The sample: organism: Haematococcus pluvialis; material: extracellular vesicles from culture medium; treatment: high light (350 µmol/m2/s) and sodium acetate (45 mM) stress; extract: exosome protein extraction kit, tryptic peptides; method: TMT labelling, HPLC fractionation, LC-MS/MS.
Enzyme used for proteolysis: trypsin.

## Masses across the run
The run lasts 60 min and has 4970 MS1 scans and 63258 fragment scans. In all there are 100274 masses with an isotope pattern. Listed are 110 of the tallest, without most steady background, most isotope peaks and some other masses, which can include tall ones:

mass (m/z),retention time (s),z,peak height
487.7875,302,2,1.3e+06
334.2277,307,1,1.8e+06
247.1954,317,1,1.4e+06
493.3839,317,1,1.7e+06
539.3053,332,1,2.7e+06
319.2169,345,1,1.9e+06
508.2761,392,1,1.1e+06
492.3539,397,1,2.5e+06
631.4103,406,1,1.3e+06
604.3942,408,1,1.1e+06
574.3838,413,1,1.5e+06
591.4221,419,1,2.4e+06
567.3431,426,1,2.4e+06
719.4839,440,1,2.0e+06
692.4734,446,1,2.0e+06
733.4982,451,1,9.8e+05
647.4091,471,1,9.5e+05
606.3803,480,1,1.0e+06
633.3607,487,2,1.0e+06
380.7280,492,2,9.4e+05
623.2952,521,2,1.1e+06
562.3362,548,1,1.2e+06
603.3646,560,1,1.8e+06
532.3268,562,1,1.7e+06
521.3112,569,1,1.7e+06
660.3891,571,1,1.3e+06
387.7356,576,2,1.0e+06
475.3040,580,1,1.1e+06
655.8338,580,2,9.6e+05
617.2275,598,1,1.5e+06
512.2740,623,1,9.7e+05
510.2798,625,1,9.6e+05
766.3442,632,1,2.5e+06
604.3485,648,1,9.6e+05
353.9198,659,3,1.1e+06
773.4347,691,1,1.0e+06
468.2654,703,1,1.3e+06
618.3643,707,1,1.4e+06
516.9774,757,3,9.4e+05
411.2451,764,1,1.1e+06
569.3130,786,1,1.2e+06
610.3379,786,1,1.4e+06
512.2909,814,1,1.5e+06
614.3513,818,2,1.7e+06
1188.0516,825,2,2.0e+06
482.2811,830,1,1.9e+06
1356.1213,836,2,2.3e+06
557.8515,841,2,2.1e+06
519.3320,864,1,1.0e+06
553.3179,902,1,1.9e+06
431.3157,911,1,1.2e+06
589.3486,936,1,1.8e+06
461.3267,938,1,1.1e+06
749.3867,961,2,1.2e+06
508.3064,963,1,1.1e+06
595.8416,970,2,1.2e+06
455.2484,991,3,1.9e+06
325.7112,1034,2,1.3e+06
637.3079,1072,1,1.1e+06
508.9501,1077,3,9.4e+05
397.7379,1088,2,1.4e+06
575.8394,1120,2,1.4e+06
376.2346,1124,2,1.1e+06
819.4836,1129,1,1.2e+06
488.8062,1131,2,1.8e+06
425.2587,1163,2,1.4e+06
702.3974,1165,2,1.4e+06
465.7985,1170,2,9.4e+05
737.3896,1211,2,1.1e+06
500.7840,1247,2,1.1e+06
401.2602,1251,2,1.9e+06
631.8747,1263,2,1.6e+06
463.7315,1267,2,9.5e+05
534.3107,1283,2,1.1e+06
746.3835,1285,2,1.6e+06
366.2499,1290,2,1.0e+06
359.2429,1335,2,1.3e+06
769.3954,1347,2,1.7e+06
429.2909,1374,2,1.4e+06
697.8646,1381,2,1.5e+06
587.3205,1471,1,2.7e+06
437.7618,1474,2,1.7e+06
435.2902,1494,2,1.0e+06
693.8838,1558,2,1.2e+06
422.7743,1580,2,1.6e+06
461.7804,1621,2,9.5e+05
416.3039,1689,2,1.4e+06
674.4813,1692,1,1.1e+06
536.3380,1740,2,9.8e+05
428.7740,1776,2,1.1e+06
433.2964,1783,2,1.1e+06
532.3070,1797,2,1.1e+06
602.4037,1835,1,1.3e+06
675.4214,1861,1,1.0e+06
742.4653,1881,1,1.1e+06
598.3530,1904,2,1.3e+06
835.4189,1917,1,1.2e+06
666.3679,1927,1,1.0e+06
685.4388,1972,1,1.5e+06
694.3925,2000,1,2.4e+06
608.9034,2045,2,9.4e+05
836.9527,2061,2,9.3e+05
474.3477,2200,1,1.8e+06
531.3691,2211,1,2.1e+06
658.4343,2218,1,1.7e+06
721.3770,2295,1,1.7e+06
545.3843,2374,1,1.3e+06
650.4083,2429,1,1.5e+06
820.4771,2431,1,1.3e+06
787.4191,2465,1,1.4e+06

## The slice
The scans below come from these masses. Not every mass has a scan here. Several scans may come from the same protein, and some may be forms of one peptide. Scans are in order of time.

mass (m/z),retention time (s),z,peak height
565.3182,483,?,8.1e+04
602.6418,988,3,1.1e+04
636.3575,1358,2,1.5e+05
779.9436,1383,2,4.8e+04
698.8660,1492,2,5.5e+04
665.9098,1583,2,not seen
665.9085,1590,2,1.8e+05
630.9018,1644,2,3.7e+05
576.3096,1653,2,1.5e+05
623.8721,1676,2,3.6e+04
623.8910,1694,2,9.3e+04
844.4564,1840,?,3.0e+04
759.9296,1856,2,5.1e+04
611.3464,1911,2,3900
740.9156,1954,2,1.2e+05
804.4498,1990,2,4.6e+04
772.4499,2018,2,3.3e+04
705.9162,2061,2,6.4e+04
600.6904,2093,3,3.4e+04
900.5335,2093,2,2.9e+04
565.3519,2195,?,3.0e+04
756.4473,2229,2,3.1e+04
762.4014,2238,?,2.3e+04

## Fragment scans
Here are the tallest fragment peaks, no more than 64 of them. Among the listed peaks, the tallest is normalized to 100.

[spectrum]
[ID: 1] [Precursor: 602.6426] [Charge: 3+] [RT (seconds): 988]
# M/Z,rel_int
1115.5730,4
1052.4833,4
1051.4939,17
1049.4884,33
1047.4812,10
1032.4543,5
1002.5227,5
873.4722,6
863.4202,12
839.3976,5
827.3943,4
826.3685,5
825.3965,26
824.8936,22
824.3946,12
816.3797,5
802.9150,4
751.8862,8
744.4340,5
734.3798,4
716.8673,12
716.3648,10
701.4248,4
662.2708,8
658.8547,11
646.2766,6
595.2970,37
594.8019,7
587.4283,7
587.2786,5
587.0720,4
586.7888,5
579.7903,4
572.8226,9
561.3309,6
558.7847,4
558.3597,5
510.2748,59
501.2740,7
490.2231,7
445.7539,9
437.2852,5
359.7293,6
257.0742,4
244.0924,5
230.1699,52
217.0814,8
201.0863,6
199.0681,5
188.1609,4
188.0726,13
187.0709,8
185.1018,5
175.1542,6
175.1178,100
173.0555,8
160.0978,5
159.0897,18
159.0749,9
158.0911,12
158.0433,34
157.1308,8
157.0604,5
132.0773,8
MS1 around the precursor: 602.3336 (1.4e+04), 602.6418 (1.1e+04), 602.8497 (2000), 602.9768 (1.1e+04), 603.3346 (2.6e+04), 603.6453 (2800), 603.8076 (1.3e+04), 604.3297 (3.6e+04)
Best hit: (+229.16)-K(+229.16)QWAGDGDDAER
Estimated confidence: 0.98
Competing matches: n/a
Protein: PKD_channel domain-containing protein (HaLaN_04133, A0A699YFV8, Haematococcus lacustris)
Annotated peaks:
y1	175.1178
y4	490.2231
y6	662.2708
b1	587.4283
b6²⁺	572.8226
b8²⁺	658.8547
b9²⁺	716.3648
b10²⁺	751.8862
y1-NH3	158.0911
AGD internal	244.0924
Imm-W	159.0897
intact tag	230.1699
b9²⁺ 13C	716.8673

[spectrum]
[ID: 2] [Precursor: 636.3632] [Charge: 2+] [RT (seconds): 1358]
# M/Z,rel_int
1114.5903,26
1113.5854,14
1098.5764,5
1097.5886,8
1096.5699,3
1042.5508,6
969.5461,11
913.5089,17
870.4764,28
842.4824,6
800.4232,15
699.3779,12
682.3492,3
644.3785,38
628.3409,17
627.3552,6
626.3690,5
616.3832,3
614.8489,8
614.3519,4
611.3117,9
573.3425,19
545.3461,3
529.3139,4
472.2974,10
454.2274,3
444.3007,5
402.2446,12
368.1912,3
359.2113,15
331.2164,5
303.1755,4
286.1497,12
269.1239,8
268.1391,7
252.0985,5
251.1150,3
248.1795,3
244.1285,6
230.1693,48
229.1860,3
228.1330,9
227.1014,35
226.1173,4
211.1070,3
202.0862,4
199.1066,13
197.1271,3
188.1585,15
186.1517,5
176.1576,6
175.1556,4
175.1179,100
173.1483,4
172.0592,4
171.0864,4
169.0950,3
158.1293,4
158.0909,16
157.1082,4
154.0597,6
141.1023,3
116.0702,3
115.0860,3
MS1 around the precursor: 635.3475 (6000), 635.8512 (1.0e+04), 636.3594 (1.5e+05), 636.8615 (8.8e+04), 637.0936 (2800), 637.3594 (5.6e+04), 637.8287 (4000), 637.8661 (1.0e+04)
Best hit: (+229.16)-ELTAPEVQR
Estimated confidence: 0.99
Competing matches: n/a
Protein: PAZ domain-containing protein (HaLaN_32492, A0A6A0AK12, Haematococcus lacustris)
Annotated peaks:
y1	175.1179
y2	303.1755
y3	402.2446
y5	628.3409
y6	699.3779
y7	800.4232
y8	913.5089
b1	359.2113
b2	472.2974
b3	573.3425
b4	644.3785
b6	870.4764
b7	969.5461
b8	1097.5886
y1-H2O	157.1082
y1-NH3	158.0909
y2-NH3	286.1497
y5-NH3	611.3117
y6-NH3	682.3492
b4-H2O	626.3690
a1	331.2164
a2	444.3007
a3	545.3461
a4	616.3832
a6	842.4824
p-H2O²⁺	627.3552
AP-CO internal	141.1023
AP internal	169.0950
PE-CO internal	199.1066
PE internal	227.1014
VQ internal	228.1330
PEVQ internal	454.2274
intact tag	230.1693

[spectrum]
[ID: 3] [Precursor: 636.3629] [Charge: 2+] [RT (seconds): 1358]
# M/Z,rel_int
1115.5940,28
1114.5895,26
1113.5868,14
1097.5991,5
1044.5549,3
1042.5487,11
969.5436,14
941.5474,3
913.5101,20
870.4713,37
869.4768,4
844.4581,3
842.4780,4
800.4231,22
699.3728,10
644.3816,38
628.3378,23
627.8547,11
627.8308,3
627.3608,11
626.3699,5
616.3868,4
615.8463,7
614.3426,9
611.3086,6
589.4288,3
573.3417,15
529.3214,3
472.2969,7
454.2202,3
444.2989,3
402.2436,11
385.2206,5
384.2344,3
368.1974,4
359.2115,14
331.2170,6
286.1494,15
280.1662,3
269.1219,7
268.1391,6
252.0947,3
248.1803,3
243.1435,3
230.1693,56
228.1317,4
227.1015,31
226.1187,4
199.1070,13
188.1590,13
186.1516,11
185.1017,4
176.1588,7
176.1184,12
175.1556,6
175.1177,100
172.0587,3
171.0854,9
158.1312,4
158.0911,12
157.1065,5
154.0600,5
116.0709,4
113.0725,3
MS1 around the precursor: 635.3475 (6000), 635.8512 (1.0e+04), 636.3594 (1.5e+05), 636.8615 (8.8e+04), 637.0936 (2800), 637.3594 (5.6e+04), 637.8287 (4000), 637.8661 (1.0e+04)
Same precursor as scan 2 and at about the same time. Shared peaks include scan 2's b7, b8, y1, y3, y5, y6, y7 and y8.
Best hit: (+229.16)-ELTAPEVQR
Estimated confidence: 0.99
Competing matches: n/a
Protein: PAZ domain-containing protein (HaLaN_32492, A0A6A0AK12, Haematococcus lacustris)
Annotated peaks:
y1	175.1177
y3	402.2436
y5	628.3378
y6	699.3728
y7	800.4231
y8	913.5101
b1	359.2115
b2	472.2969
b3	573.3417
b4	644.3816
b6	870.4713
b7	969.5436
b8	1097.5991
y1-H2O	157.1065
y1-NH3	158.0911
y2-NH3	286.1494
y3-H2O	384.2344
y3-NH3	385.2206
y5-NH3	611.3086
b4-H2O	626.3699
a1	331.2170
a2	444.2989
a4	616.3868
a6	842.4780
a7	941.5474
p-H2O²⁺	627.3608
p-NH3²⁺	627.8547
PE-CO internal	199.1070
PE internal	227.1015
VQ internal	228.1317
intact tag	230.1693

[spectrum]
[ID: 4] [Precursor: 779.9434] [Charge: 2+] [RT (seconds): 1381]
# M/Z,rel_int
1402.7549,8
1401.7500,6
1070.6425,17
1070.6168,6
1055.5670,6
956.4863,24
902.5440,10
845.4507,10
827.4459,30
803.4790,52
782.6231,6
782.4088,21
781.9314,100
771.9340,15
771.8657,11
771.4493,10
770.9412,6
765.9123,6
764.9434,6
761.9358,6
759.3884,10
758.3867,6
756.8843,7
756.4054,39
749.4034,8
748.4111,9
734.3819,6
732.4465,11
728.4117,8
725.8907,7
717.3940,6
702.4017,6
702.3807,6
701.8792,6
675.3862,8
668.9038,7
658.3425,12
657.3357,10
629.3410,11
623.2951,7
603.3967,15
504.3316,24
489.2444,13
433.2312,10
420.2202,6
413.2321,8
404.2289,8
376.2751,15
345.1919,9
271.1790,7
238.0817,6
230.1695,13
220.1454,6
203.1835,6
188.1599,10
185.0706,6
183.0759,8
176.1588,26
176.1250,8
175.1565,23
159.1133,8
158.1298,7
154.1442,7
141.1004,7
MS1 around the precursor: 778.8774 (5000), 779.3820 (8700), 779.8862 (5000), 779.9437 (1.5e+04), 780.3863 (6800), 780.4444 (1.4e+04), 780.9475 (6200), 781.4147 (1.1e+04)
Best hit: (+229.16)-DSGPAVAEVQK(+229.16)
Estimated confidence: 0.99
Competing matches: n/a
Protein: DJ-1_PfpI domain-containing protein (HaLaN_12233, A0A699Z2T9, Haematococcus lacustris)
Annotated peaks:
y1	376.2751
y2	504.3316
y3	603.3967
y4	732.4465
y5	803.4790
y6	902.5440
y8	1070.6425
b1	345.1919
b3	489.2444
b5	657.3357
b6	756.4054
b7	827.4459
b8	956.4863
b9	1055.5670
a2	404.2289
a5	629.3410
a6	728.4117
p-H2O²⁺	770.9412
intact tag	230.1695
p-H2O²⁺ 13C	771.4493

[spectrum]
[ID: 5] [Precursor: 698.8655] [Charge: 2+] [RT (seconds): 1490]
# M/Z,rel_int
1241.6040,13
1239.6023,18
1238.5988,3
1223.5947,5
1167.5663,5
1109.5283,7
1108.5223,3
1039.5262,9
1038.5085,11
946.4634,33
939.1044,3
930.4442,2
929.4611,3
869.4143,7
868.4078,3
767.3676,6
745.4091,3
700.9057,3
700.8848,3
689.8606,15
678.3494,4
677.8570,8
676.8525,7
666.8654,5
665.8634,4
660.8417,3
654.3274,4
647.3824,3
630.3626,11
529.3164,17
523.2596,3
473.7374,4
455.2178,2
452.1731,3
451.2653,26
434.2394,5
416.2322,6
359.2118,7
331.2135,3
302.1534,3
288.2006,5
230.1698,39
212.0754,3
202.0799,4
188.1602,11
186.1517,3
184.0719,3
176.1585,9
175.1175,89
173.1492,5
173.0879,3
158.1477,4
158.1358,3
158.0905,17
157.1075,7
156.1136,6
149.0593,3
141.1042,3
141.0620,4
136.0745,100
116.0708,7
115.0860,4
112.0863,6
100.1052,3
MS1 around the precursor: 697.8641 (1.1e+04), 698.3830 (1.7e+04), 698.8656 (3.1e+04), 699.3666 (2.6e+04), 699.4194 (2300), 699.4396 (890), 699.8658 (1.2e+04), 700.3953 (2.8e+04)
Best hit: (+229.16)-EGLTNSDYIR
Estimated confidence: 0.99
Competing matches: n/a
Protein: Small ribosomal subunit protein uS9c (rps9, A0A0S2IDI1, Haematococcus lacustris)
Annotated peaks:
y1	175.1175
y2	288.2006
y3	451.2653
y6	767.3676
y7	868.4078
y9	1038.5085
b1	359.2118
b2	416.2322
b3	529.3164
b4	630.3626
b7	946.4634
b8	1109.5283
y1-H2O	157.1075
y1-NH3	158.0905
y3-NH3	434.2394
a1	331.2135
p-H2O²⁺	689.8606
NS-H2O internal	184.0719
NS internal	202.0799
Imm-R-NH3	112.0863
Imm-Y	136.0745
intact tag	230.1698

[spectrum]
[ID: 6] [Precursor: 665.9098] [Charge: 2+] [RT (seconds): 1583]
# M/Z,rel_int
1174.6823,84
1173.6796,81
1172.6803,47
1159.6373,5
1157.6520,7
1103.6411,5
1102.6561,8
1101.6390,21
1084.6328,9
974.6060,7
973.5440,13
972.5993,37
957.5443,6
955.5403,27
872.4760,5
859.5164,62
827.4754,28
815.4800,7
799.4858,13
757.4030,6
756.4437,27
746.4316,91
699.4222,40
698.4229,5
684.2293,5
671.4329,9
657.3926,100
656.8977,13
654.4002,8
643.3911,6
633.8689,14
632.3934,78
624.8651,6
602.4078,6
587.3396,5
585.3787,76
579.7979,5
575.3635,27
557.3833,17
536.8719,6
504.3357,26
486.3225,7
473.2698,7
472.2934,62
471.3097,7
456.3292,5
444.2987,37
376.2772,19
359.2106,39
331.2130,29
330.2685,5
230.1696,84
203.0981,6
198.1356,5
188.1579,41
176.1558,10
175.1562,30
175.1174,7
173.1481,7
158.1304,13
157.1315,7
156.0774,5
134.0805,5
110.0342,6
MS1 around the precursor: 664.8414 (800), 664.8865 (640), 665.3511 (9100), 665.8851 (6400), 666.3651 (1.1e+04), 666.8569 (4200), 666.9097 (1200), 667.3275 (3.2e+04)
Best hit: (+229.16)-ELLNGAQK(+229.16)
Estimated confidence: 0.95
Competing matches: n/a
Protein: Protein transport protein Sec61 subunit alpha (HaLaN_00031, A0A699Y8F9, Haematococcus lacustris)
Annotated peaks:
y1	376.2772
y2	504.3357
y3	575.3635
y4	632.3934
y5	746.4316
y6	859.5164
y7	972.5993
b1	359.2106
b2	472.2934
b3	585.3787
b4	699.4222
b5	756.4437
b6	827.4754
b7	955.5403
y2-H2O	486.3225
a1	331.2130
a2	444.2987
a3	557.3833
a6	799.4858
p-H2O²⁺	656.8977
p-NH3²⁺	657.3926
intact tag	230.1696

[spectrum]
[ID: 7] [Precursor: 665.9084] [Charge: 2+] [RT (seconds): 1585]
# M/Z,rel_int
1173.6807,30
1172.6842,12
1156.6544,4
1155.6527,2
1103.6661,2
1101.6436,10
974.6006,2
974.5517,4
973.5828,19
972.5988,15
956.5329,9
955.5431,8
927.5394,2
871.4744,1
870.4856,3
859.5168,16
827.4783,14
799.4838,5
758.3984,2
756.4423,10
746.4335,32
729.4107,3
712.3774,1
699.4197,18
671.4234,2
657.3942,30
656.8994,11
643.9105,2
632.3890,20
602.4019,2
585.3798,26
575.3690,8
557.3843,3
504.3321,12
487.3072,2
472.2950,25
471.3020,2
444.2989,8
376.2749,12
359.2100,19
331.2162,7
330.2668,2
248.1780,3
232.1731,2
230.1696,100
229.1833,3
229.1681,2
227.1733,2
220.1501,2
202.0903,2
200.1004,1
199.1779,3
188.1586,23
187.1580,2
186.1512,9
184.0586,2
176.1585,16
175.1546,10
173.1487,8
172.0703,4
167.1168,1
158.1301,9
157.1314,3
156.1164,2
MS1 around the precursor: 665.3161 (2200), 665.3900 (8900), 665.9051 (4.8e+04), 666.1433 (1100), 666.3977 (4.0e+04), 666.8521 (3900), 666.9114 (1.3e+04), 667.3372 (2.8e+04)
Same precursor as scan 6 and at about the same time. The peaks in common include that scan's b7, y1, y2, y3, y4, y5, y6 and y7.
Best hit: (+229.16)-ELLNGAQK(+229.16)
Estimated confidence: 0.95
Competing matches: n/a
Protein: Protein transport protein Sec61 subunit alpha (HaLaN_00031, A0A699Y8F9, Haematococcus lacustris)
Annotated peaks:
y1	376.2749
y2	504.3321
y3	575.3690
y4	632.3890
y5	746.4335
y6	859.5168
y7	972.5988
b1	359.2100
b2	472.2950
b3	585.3798
b4	699.4197
b5	756.4423
b6	827.4783
b7	955.5431
y2-NH3	487.3072
y5-NH3	729.4107
a1	331.2162
a2	444.2989
a3	557.3843
a4	671.4234
a6	799.4838
a7	927.5394
p-H2O²⁺	656.8994
p-NH3²⁺	657.3942
NG internal	172.0703
LL-CO internal	199.1779
AQ internal	200.1004
LL internal	227.1733
intact tag	230.1696

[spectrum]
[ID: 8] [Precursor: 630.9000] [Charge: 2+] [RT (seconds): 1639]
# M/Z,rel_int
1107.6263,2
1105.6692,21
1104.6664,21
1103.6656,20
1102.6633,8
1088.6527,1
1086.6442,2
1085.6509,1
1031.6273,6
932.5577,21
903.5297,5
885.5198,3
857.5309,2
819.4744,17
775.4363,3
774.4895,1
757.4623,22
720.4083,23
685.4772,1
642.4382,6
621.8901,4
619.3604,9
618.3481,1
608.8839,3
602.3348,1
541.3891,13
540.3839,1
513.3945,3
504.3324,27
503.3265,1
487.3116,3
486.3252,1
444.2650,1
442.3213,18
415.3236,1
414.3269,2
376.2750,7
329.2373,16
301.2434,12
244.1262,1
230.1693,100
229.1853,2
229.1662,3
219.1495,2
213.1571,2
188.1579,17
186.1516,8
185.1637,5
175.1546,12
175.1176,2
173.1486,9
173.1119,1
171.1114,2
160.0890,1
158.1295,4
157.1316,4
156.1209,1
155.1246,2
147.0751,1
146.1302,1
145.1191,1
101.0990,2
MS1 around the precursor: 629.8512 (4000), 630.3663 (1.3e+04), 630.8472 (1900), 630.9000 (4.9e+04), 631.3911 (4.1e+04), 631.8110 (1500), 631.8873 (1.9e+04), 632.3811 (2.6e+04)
Best hit: (+229.16)-VLVTDQK(+229.16)
Estimated confidence: 0.98
Competing matches: n/a
Protein: RuBisCO large subunit-binding protein subunit alpha (HaLaN_25499, A0A699ZXN2, Haematococcus lacustris)
Annotated peaks:
y1	376.2750
y2	504.3324
y3	619.3604
y4	720.4083
y5	819.4744
y6	932.5577
b1	329.2373
b2	442.3213
b3	541.3891
b4	642.4382
b5	757.4623
b6	885.5198
y2-H2O	486.3252
y3-NH3	602.3348
a1	301.2434
a2	414.3269
a3	513.3945
a6	857.5309
p-H2O²⁺	621.8901
LV-CO internal	185.1637
LV internal	213.1571
intact tag	230.1693

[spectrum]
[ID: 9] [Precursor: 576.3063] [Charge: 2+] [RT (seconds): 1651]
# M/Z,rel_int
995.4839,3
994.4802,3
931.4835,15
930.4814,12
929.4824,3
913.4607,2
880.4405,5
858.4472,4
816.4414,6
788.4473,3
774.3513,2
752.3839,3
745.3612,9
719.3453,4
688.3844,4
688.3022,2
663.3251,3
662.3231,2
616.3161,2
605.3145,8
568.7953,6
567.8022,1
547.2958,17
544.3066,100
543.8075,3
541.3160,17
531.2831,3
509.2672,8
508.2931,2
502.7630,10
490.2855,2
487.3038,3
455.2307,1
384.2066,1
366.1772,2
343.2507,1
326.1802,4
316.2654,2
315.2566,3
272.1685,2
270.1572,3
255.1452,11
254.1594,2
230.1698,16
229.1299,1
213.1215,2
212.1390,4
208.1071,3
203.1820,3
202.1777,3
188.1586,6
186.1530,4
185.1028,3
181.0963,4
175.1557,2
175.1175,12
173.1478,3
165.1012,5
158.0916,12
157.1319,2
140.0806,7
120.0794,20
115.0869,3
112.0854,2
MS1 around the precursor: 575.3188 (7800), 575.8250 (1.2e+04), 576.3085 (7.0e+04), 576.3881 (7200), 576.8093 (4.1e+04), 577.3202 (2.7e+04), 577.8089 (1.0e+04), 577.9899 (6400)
Best hit: (+229.16)-LM(+15.99)DFQPR
Estimated confidence: 0.98
Competing matches: n/a
Protein: PKD_channel domain-containing protein (HaLaN_04133, A0A699YFV8, Haematococcus lacustris)
Annotated peaks:
y1	175.1175
y2	272.1685
y4	547.2958
y5	662.3231
b1	343.2507
b2	490.2855
b3	605.3145
b4	752.3839
b5	880.4405
y1-NH3	158.0916
y2-H2O	254.1594
y2-NH3	255.1452
y6-CH4SO	745.3612
b3-CH4SO	541.3160
b4-CH4SO	688.3844
b5-CH4SO	816.4414
a1	315.2566
p-CH4SO²⁺	544.3066
p-NH3²⁺	567.8022
Imm-R-NH3	112.0854
Imm-F	120.0794
intact tag	230.1698

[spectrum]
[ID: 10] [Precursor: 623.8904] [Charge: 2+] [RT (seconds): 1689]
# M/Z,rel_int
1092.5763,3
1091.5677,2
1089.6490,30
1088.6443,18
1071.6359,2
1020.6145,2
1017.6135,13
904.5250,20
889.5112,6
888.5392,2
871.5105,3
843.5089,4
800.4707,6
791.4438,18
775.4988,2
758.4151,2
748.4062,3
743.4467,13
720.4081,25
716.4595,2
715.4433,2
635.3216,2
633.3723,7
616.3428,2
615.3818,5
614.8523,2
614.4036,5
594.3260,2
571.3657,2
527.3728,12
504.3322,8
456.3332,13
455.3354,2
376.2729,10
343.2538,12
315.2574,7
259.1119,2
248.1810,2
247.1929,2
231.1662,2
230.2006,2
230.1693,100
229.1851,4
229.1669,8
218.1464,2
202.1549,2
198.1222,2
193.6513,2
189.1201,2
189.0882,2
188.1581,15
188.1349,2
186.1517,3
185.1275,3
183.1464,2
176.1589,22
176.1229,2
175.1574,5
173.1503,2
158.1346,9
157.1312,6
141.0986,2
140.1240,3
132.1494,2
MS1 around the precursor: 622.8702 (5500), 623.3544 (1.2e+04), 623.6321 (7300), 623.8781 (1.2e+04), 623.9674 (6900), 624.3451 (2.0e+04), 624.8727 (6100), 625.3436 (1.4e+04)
Best hit: (+229.16)-LLASEGAK(+229.16)
Estimated confidence: 0.99
Competing matches: n/a
Protein: MAR-binding protein (HaLaN_06252, A0A699YV25, Haematococcus lacustris)
Annotated peaks:
y1	376.2729
y3	504.3322
y4	633.3723
y5	720.4081
y6	791.4438
y7	904.5250
b1	343.2538
b2	456.3332
b3	527.3728
b4	614.4036
b5	743.4467
b6	800.4707
b7	871.5105
y4-NH3	616.3428
a1	315.2574
a7	843.5089
p-NH3²⁺	615.3818
intact tag	230.1693

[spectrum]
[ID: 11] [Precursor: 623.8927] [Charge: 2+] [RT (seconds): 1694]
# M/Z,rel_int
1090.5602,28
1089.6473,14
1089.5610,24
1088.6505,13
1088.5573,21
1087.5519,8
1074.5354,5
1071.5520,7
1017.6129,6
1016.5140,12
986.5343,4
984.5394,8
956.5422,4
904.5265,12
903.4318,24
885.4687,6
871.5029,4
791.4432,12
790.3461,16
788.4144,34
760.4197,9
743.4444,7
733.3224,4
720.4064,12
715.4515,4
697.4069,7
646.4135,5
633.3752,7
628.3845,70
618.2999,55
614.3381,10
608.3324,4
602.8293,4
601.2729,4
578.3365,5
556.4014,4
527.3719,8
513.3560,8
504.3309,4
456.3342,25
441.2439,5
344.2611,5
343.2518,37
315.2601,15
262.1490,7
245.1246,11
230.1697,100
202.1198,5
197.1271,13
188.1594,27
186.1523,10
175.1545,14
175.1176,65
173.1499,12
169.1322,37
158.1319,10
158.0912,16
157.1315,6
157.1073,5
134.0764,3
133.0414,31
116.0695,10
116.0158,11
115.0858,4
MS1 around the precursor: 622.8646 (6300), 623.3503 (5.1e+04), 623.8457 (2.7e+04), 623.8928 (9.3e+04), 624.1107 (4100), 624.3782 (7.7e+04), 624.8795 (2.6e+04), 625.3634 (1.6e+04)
Same precursor as scan 10 and at about the same time. The peaks in common include scan 10's b3, b5, b7, y3, y4, y5, y6 and y7.
Best hit: (+229.16)-LLASEGAK(+229.16)
Estimated confidence: 0.85
Competing matches: other (0.15)
Protein: MAR-binding protein (HaLaN_06252, A0A699YV25, Haematococcus lacustris)
Annotated peaks:
y3	504.3309
y4	633.3752
y5	720.4064
y6	791.4432
y7	904.5265
b1	343.2518
b2	456.3342
b3	527.3719
b5	743.4444
b7	871.5029
a1	315.2601
a5	715.4515
intact tag	230.1697

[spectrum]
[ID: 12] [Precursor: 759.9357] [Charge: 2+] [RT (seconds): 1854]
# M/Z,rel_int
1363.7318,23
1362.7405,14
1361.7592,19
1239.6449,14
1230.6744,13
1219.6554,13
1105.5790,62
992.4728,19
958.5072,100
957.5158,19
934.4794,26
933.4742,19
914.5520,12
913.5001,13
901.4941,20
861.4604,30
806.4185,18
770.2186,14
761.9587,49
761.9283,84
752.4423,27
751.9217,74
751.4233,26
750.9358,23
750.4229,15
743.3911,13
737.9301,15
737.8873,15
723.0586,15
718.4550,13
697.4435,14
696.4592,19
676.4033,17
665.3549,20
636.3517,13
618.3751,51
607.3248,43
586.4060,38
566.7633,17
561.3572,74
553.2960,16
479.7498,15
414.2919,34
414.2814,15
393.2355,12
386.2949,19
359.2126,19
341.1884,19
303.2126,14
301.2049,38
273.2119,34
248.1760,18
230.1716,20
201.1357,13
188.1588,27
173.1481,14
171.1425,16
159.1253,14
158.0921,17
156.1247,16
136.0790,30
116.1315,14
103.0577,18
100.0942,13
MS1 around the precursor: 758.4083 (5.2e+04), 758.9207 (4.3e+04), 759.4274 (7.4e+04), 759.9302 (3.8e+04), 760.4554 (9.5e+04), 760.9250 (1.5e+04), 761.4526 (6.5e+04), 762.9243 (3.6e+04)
Best hit: (+229.16)-AIFPNEGANK(+229.16)
Estimated confidence: 0.98
Competing matches: n/a
Protein: CHASE domain-containing protein (HaLaN_25238, A0A699ZWZ1, Haematococcus lacustris)
Annotated peaks:
y4	618.3751
y6	861.4604
y8	1105.5790
y8²⁺	553.2960
b1	301.2049
b2	414.2919
b3	561.3572
b6	901.4941
b7	958.5072
a1	273.2119
a2	386.2949
p-H2O²⁺	750.9358
p-NH3²⁺	751.4233

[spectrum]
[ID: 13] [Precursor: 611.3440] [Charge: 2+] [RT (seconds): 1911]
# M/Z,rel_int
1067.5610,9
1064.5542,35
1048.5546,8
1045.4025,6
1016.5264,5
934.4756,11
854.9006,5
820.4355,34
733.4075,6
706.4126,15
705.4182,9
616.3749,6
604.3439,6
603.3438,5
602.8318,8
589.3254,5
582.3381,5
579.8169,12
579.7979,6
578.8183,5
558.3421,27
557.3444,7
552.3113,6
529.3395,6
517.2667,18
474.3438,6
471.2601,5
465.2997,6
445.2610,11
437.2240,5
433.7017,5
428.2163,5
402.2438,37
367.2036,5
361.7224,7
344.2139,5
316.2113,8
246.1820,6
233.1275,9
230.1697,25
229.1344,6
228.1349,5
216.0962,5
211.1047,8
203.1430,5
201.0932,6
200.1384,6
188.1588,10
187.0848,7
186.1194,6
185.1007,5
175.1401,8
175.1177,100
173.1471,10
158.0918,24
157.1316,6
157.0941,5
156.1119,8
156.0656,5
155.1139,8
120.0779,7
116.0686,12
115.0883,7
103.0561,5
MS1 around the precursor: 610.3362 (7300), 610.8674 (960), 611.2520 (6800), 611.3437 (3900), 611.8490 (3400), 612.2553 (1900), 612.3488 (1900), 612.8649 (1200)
Best hit: (+229.16)-NTIFN(+0.98)NLR
Estimated confidence: 0.99
Competing matches: n/a
Protein: PKD_channel domain-containing protein (HaLaN_04133, A0A699YFV8, Haematococcus lacustris)
Annotated peaks:
y1	175.1177
y3	402.2438
y4	517.2667
b1	344.2139
b2	445.2610
b3	558.3421
b4	705.4182
b5	820.4355
b6	934.4756
y1-NH3	158.0918
a1	316.2113
p-NH3²⁺	602.8318
NL-CO internal	200.1384
NL internal	228.1349
Imm-F	120.0779
intact tag	230.1697

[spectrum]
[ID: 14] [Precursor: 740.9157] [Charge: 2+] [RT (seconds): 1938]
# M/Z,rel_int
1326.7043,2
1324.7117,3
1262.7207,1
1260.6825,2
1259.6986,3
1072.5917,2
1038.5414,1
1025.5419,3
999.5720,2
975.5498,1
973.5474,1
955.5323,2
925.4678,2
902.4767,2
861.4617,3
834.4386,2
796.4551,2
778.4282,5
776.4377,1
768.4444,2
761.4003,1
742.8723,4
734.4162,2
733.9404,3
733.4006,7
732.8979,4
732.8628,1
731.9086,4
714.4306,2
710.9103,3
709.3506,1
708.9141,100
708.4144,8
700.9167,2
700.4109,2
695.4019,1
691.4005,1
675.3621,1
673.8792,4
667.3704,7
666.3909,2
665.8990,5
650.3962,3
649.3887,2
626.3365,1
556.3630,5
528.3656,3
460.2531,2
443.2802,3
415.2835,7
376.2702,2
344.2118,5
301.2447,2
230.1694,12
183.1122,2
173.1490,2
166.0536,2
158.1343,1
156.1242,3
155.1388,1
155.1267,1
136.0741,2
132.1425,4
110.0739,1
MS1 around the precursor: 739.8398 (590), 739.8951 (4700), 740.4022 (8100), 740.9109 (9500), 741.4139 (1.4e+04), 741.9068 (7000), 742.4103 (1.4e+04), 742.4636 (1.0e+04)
Best hit: (+229.16)-NVLM(+15.99)EC(+57.02)LK(+229.16)
Estimated confidence: 0.90
Competing matches: n/a
Protein: PKD_channel domain-containing protein (HaLaN_04133, A0A699YFV8, Haematococcus lacustris)
Annotated peaks:
y1	376.2702
y3	649.3887
y4	778.4282
y5	925.4678
y6	1038.5414
b1	344.2118
b2	443.2802
b3	556.3630
y4-NH3	761.4003
y5-CH4SO	861.4617
b5-CH4SO	768.4444
a2	415.2835
a3	528.3656
p-CH4SO²⁺	708.9141
p-H2O²⁺	731.9086
intact tag	230.1694

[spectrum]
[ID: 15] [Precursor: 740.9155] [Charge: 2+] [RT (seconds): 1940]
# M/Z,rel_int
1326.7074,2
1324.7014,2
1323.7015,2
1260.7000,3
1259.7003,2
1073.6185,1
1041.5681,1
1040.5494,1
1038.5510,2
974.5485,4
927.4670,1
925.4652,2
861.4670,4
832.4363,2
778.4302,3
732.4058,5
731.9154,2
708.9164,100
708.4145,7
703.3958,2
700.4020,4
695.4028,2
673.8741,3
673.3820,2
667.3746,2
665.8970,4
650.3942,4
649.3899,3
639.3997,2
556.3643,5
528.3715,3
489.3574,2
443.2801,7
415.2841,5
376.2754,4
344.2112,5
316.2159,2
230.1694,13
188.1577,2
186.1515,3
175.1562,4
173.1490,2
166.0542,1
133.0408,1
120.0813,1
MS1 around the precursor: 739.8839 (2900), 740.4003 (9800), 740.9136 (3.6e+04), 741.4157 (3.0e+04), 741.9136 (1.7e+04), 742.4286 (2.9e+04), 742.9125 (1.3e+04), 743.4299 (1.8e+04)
The same precursor as scan 14 and at about the same time. Recurring here: scan 14's b1, b2, b3, y1, y3, y4, y5 and y6.
Best hit: (+229.16)-NVLM(+15.99)EC(+57.02)LK(+229.16)
Estimated confidence: 0.99
Competing matches: n/a
Protein: PKD_channel domain-containing protein (HaLaN_04133, A0A699YFV8, Haematococcus lacustris)
Annotated peaks:
y1	376.2754
y2	489.3574
y3	649.3899
y4	778.4302
y5	925.4652
y6	1038.5510
b1	344.2112
b2	443.2801
b3	556.3643
b4	703.3958
b5	832.4363
y5-CH4SO	861.4670
y6-CH4SO	974.5485
y7-CH4SO	1073.6185
b4-CH4SO	639.3997
a1	316.2159
a2	415.2841
a3	528.3715
p-CH4SO²⁺	708.9164
p-H2O²⁺	731.9154
p-NH3²⁺	732.4058
Imm-C(cam)	133.0408
intact tag	230.1694

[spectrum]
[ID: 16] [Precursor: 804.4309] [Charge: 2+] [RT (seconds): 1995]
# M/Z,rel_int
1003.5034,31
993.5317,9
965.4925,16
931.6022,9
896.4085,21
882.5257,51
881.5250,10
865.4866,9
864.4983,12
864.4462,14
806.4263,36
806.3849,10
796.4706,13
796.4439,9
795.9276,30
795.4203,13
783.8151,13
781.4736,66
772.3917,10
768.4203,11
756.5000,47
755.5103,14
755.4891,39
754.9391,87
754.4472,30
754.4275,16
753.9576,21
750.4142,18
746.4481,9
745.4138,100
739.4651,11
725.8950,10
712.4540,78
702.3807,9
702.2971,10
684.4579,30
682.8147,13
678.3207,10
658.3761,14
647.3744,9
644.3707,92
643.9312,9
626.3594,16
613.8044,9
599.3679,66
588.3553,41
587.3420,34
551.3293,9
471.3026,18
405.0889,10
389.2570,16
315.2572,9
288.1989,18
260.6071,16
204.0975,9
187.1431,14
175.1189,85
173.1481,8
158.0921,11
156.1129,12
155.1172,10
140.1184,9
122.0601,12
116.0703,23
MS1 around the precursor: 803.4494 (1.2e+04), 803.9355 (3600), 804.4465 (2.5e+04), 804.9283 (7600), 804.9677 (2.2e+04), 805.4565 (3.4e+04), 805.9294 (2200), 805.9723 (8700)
Best hit: (+229.16)-IQQIC(+47.98)TGPTTIR
Estimated confidence: 0.90
Competing matches: n/a
Protein: PKD_channel domain-containing protein (HaLaN_04133, A0A699YFV8, Haematococcus lacustris)
Annotated peaks:
y1	175.1189
y2	288.1989
y3	389.2570
y5	587.3420
y6	644.3707
y7	745.4138
y8	896.4085
b2	471.3026
b3	599.3679
b4	712.4540
y1-NH3	158.0921
y6-H2O	626.3594
b7-H2O	1003.5034
a1	315.2572
a4	684.4579
p-H2O²⁺	795.4203
p-NH3²⁺	795.9276

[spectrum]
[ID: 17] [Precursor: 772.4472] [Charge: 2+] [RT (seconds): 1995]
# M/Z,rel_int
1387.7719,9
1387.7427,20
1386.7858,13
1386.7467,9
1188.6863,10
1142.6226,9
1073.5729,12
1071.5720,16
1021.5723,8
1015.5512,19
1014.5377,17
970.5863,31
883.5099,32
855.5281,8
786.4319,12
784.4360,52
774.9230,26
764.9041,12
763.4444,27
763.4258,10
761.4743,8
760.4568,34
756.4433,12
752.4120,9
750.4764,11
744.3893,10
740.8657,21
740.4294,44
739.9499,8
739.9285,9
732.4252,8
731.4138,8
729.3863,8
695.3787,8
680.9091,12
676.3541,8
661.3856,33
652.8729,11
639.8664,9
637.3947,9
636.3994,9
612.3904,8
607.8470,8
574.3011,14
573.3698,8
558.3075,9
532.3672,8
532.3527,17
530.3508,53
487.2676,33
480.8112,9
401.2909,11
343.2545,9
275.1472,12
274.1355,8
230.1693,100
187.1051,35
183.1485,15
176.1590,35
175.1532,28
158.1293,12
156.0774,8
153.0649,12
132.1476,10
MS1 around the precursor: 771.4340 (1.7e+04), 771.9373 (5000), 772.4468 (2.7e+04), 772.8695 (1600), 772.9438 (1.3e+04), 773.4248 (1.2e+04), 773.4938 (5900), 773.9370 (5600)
Best hit: (+229.16)-AGESPLVMGPK(+229.16)
Estimated confidence: 0.99
Competing matches: n/a
Protein: SAM_MPBQ_MSBQ_MT domain-containing protein (HaLaN_07657, A0A699YRZ4, Haematococcus lacustris)
Annotated peaks:
y3	530.3508
y4	661.3856
y5	760.4568
y7	970.5863
b3	487.2676
b4	574.3011
b6	784.4360
b7	883.5099
b8	1014.5377
b9	1071.5720
a6	756.4433
p-H2O²⁺	763.4444
intact tag	230.1693

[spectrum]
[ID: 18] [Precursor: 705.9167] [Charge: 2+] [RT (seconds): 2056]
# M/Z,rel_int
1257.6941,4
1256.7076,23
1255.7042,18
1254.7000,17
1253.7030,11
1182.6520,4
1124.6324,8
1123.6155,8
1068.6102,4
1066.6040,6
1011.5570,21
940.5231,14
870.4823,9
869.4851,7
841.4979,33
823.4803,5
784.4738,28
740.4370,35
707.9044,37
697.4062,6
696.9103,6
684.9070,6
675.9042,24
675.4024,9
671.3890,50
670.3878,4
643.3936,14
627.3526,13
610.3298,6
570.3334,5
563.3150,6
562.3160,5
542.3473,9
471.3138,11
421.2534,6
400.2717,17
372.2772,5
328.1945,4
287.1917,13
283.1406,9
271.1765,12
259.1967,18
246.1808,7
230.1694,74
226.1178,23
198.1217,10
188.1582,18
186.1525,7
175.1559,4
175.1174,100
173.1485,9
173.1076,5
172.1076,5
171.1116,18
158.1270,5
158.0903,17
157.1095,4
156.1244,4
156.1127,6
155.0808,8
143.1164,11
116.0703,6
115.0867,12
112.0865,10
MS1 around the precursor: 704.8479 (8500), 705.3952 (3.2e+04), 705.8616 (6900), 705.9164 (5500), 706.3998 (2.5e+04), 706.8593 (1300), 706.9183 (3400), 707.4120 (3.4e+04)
Best hit: (+229.16)-GLAAELGPQGIR
Estimated confidence: 0.99
Competing matches: n/a
Protein: Uncharacterized protein (HaLaN_13479, A0A699Z2Z4, Haematococcus lacustris)
Annotated peaks:
y1	175.1174
y5	570.3334
y6	627.3526
y7	740.4370
y8	869.4851
y9	940.5231
y10	1011.5570
y11	1124.6324
b1	287.1917
b2	400.2717
b3	471.3138
b4	542.3473
b5	671.3890
b6	784.4738
b7	841.4979
b9	1066.6040
b10	1123.6155
y1-H2O	157.1095
y1-NH3	158.0903
y2-NH3	271.1765
y3-NH3	328.1945
y6-NH3	610.3298
b7-H2O	823.4803
a1	259.1967
a2	372.2772
a5	643.3936
p-H2O²⁺	696.9103
p-NH3²⁺	697.4062
LG-CO internal	143.1164
GP internal	155.0808
LG internal	171.1116
PQ-CO internal	198.1217
PQ internal	226.1178
GPQ internal	283.1406
Imm-R-NH3	112.0865
intact tag	230.1694

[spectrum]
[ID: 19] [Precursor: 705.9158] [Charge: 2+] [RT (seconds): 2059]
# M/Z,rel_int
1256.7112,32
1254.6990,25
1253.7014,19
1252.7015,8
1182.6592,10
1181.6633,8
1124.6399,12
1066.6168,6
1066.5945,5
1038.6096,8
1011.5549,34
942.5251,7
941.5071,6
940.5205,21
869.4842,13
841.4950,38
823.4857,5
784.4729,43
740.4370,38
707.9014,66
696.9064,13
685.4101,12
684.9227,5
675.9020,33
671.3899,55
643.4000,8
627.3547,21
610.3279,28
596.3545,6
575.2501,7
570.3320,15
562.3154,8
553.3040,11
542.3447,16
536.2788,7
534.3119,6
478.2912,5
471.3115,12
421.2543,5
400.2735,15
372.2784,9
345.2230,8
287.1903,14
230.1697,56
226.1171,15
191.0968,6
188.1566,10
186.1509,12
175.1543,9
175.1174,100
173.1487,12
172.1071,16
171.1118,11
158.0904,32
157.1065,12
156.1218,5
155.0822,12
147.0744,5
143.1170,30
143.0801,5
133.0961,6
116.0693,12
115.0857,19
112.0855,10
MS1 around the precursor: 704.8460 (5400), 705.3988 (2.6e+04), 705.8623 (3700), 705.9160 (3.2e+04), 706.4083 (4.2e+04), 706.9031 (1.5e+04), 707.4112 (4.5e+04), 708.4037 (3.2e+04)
The same precursor as scan 18 and at about the same time. Shared peaks include scan 18's y1, y5, y6, y7, y8, y9, y10 and y11.
Best hit: (+229.16)-GLAAELGPQGIR
Estimated confidence: 0.99
Competing matches: n/a
Protein: Uncharacterized protein (HaLaN_13479, A0A699Z2Z4, Haematococcus lacustris)
Annotated peaks:
y1	175.1174
y3	345.2230
y5	570.3320
y6	627.3547
y7	740.4370
y8	869.4842
y9	940.5205
y10	1011.5549
y11	1124.6399
b1	287.1903
b2	400.2735
b3	471.3115
b4	542.3447
b5	671.3899
b6	784.4729
b7	841.4950
b9	1066.6168
y1-H2O	157.1065
y1-NH3	158.0904
y5-NH3	553.3040
y6-NH3	610.3279
b7-H2O	823.4857
a2	372.2784
a9	1038.6096
p-H2O²⁺	696.9064
AA-CO internal	115.0857
AA internal	143.0801
LG-CO internal	143.1170
GP internal	155.0822
LG internal	171.1118
PQ internal	226.1171
Imm-R-NH3	112.0855
intact tag	230.1697

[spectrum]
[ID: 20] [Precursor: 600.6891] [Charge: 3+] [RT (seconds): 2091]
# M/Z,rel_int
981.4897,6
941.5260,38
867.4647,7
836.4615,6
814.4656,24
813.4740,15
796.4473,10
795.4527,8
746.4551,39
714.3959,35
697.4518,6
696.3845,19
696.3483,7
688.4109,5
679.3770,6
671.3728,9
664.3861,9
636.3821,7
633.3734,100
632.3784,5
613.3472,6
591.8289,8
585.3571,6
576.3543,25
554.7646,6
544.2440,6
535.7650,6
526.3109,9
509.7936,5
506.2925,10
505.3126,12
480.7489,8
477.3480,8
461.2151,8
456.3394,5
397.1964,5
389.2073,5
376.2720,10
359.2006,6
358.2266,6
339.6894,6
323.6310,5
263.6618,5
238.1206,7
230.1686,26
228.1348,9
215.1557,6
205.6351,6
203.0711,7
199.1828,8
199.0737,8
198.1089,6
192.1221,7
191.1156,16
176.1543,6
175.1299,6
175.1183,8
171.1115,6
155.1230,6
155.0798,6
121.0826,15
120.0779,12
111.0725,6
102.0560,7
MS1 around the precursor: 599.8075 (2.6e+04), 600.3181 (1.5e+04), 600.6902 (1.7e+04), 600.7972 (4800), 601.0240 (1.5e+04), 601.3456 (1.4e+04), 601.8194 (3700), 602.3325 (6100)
Best hit: (+229.16)-QPASTVQILGAEK(+229.16)
Estimated confidence: 0.99
Competing matches: n/a
Protein: MAR-binding protein (HaLaN_06252, A0A699YV25, Haematococcus lacustris)
Annotated peaks:
y1	376.2720
y2	505.3126
y3	576.3543
y4	633.3734
y5	746.4551
b1	358.2266
b3	526.3109
b4	613.3472
b5	714.3959
b6	813.4740
b7	941.5260
y9-H2O²⁺	585.3571
y11-H2O²⁺	664.3861
b5-H2O	696.3845
b6-H2O	795.4527
b6-NH3	796.4473
LG internal	171.1115
VQ internal	228.1348
Imm-E	102.0560
intact tag	230.1686

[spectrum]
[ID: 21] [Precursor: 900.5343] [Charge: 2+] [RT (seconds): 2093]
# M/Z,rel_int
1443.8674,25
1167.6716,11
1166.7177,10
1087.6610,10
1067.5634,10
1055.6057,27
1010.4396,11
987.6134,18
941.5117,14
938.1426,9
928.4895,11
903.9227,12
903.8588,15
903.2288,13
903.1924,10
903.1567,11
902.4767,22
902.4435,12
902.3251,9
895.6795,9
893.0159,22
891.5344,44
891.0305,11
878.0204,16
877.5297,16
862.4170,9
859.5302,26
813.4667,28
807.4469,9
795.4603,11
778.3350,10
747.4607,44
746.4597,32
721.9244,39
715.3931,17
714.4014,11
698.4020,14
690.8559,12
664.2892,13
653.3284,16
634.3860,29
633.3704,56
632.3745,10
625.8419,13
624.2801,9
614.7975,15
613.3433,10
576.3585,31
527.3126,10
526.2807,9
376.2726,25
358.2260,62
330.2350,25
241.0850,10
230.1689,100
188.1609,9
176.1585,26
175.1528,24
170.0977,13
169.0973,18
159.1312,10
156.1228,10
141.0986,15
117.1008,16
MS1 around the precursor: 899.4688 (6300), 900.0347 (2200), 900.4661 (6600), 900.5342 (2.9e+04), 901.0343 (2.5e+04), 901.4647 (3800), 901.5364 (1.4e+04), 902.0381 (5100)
The same neutral mass as scan 20, at another charge and at about the same time. Shared peaks include scan 20's b4, b5, b6, b7, y1, y3, y4 and y5.
Best hit: (+229.16)-QPASTVQILGAEK(+229.16)
Estimated confidence: 0.99
Competing matches: n/a
Protein: MAR-binding protein (HaLaN_06252, A0A699YV25, Haematococcus lacustris)
Annotated peaks:
y1	376.2726
y3	576.3585
y4	633.3704
y5	746.4597
y6	859.5302
y7	987.6134
y12²⁺	721.9244
b1	358.2260
b4	613.3433
b5	714.4014
b6	813.4667
b7	941.5117
b9	1167.6716
b6-H2O	795.4603
a1	330.2350
p-H2O²⁺	891.5344
intact tag	230.1689

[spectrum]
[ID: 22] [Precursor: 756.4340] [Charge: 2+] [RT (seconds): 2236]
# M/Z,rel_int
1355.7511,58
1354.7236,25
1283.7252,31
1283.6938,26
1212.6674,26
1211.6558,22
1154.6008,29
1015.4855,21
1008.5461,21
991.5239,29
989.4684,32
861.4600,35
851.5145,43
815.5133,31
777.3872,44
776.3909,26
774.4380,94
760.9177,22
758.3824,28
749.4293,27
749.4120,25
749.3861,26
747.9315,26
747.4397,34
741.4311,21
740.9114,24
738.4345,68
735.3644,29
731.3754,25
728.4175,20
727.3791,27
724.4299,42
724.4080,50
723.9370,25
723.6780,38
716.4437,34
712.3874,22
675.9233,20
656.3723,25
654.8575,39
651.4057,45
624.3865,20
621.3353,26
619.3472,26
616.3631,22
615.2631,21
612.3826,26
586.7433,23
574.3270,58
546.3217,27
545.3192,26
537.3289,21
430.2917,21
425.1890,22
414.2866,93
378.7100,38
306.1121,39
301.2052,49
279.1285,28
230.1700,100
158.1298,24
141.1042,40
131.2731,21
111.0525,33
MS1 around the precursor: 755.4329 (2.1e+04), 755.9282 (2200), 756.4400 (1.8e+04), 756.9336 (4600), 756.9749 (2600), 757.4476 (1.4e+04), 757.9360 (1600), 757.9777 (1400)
Best hit: (+229.16)-AIC(+57.02)SLSFQK(+229.16)
Estimated confidence: 0.99
Competing matches: n/a
Protein: Small ribosomal subunit protein uS9c (rps9, A0A0S2IDI1, Haematococcus lacustris)
Annotated peaks:
y3	651.4057
y4	738.4345
y5	851.5145
y8	1211.6558
b1	301.2052
b2	414.2866
b3	574.3270
b5	774.4380
b6	861.4600
b7	1008.5461
a3	546.3217
p-H2O²⁺	747.4397
p-NH3²⁺	747.9315
intact tag	230.1700
y8 13C	1212.6674

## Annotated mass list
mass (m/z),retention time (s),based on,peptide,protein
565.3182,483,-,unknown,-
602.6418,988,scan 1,(+229.16)-K(+229.16)QWAGDGDDAER,PKD_channel domain-containing protein (A0A699YFV8)
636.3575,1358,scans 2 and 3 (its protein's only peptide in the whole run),(+229.16)-ELTAPEVQR,PAZ domain-containing protein (A0A6A0AK12) (rests on one peptide)
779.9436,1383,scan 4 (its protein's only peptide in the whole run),(+229.16)-DSGPAVAEVQK(+229.16),DJ-1_PfpI domain-containing protein (A0A699Z2T9) (rests on one peptide)
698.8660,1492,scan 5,(+229.16)-EGLTNSDYIR,rps9
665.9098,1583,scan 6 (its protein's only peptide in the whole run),(+229.16)-ELLNGAQK(+229.16),Protein transport protein Sec61 subunit alpha (A0A699Y8F9) (rests on one peptide)
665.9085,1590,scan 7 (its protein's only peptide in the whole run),(+229.16)-ELLNGAQK(+229.16),Protein transport protein Sec61 subunit alpha (A0A699Y8F9) (rests on one peptide)
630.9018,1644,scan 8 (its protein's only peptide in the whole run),(+229.16)-VLVTDQK(+229.16),RuBisCO large subunit-binding protein subunit alpha (A0A699ZXN2) (rests on one peptide)
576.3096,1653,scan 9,(+229.16)-LM(+15.99)DFQPR,PKD_channel domain-containing protein (A0A699YFV8)
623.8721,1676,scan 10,(+229.16)-LLASEGAK(+229.16),MAR-binding protein (A0A699YV25)
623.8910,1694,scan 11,(+229.16)-LLASEGAK(+229.16),MAR-binding protein (A0A699YV25)
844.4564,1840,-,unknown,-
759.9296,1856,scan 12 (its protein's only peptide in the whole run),(+229.16)-AIFPNEGANK(+229.16),CHASE domain-containing protein (A0A699ZWZ1) (rests on one peptide)
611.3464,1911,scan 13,(+229.16)-NTIFN(+0.98)NLR,PKD_channel domain-containing protein (A0A699YFV8)
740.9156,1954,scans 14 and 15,(+229.16)-NVLM(+15.99)EC(+57.02)LK(+229.16),PKD_channel domain-containing protein (A0A699YFV8)
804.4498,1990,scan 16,(+229.16)-IQQIC(+47.98)TGPTTIR,PKD_channel domain-containing protein (A0A699YFV8)
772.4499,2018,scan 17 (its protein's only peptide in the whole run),(+229.16)-AGESPLVMGPK(+229.16),SAM_MPBQ_MSBQ_MT domain-containing protein (A0A699YRZ4) (rests on one peptide)
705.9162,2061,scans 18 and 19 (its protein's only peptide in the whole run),(+229.16)-GLAAELGPQGIR,Uncharacterized protein (A0A699Z2Z4) (rests on one peptide)
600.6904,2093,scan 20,(+229.16)-QPASTVQILGAEK(+229.16),MAR-binding protein (A0A699YV25)
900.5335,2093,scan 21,(+229.16)-QPASTVQILGAEK(+229.16),MAR-binding protein (A0A699YV25)
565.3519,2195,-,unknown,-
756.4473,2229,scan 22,(+229.16)-AIC(+57.02)SLSFQK(+229.16),rps9
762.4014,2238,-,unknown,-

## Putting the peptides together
- Scans 1, 9, 13, 14, 15 and 16: 5 peptides of PKD_channel domain-containing protein (HaLaN_04133, A0A699YFV8, Haematococcus lacustris). These scans cover residues 286-293, 855-866, 1166-1172, 1325-1336 and 1361-1368 of its 1503 residues.
- Scans 5 and 22: 2 peptides of Small ribosomal subunit protein uS9c (rps9, A0A0S2IDI1, Haematococcus lacustris). These scans cover residues 105-113 and 135-144 of its 179 residues.
- Scans 10, 11, 20 and 21: 2 peptides of MAR-binding protein (HaLaN_06252, A0A699YV25, Haematococcus lacustris). These scans cover residues 260-272 and 351-358 of its 484 residues.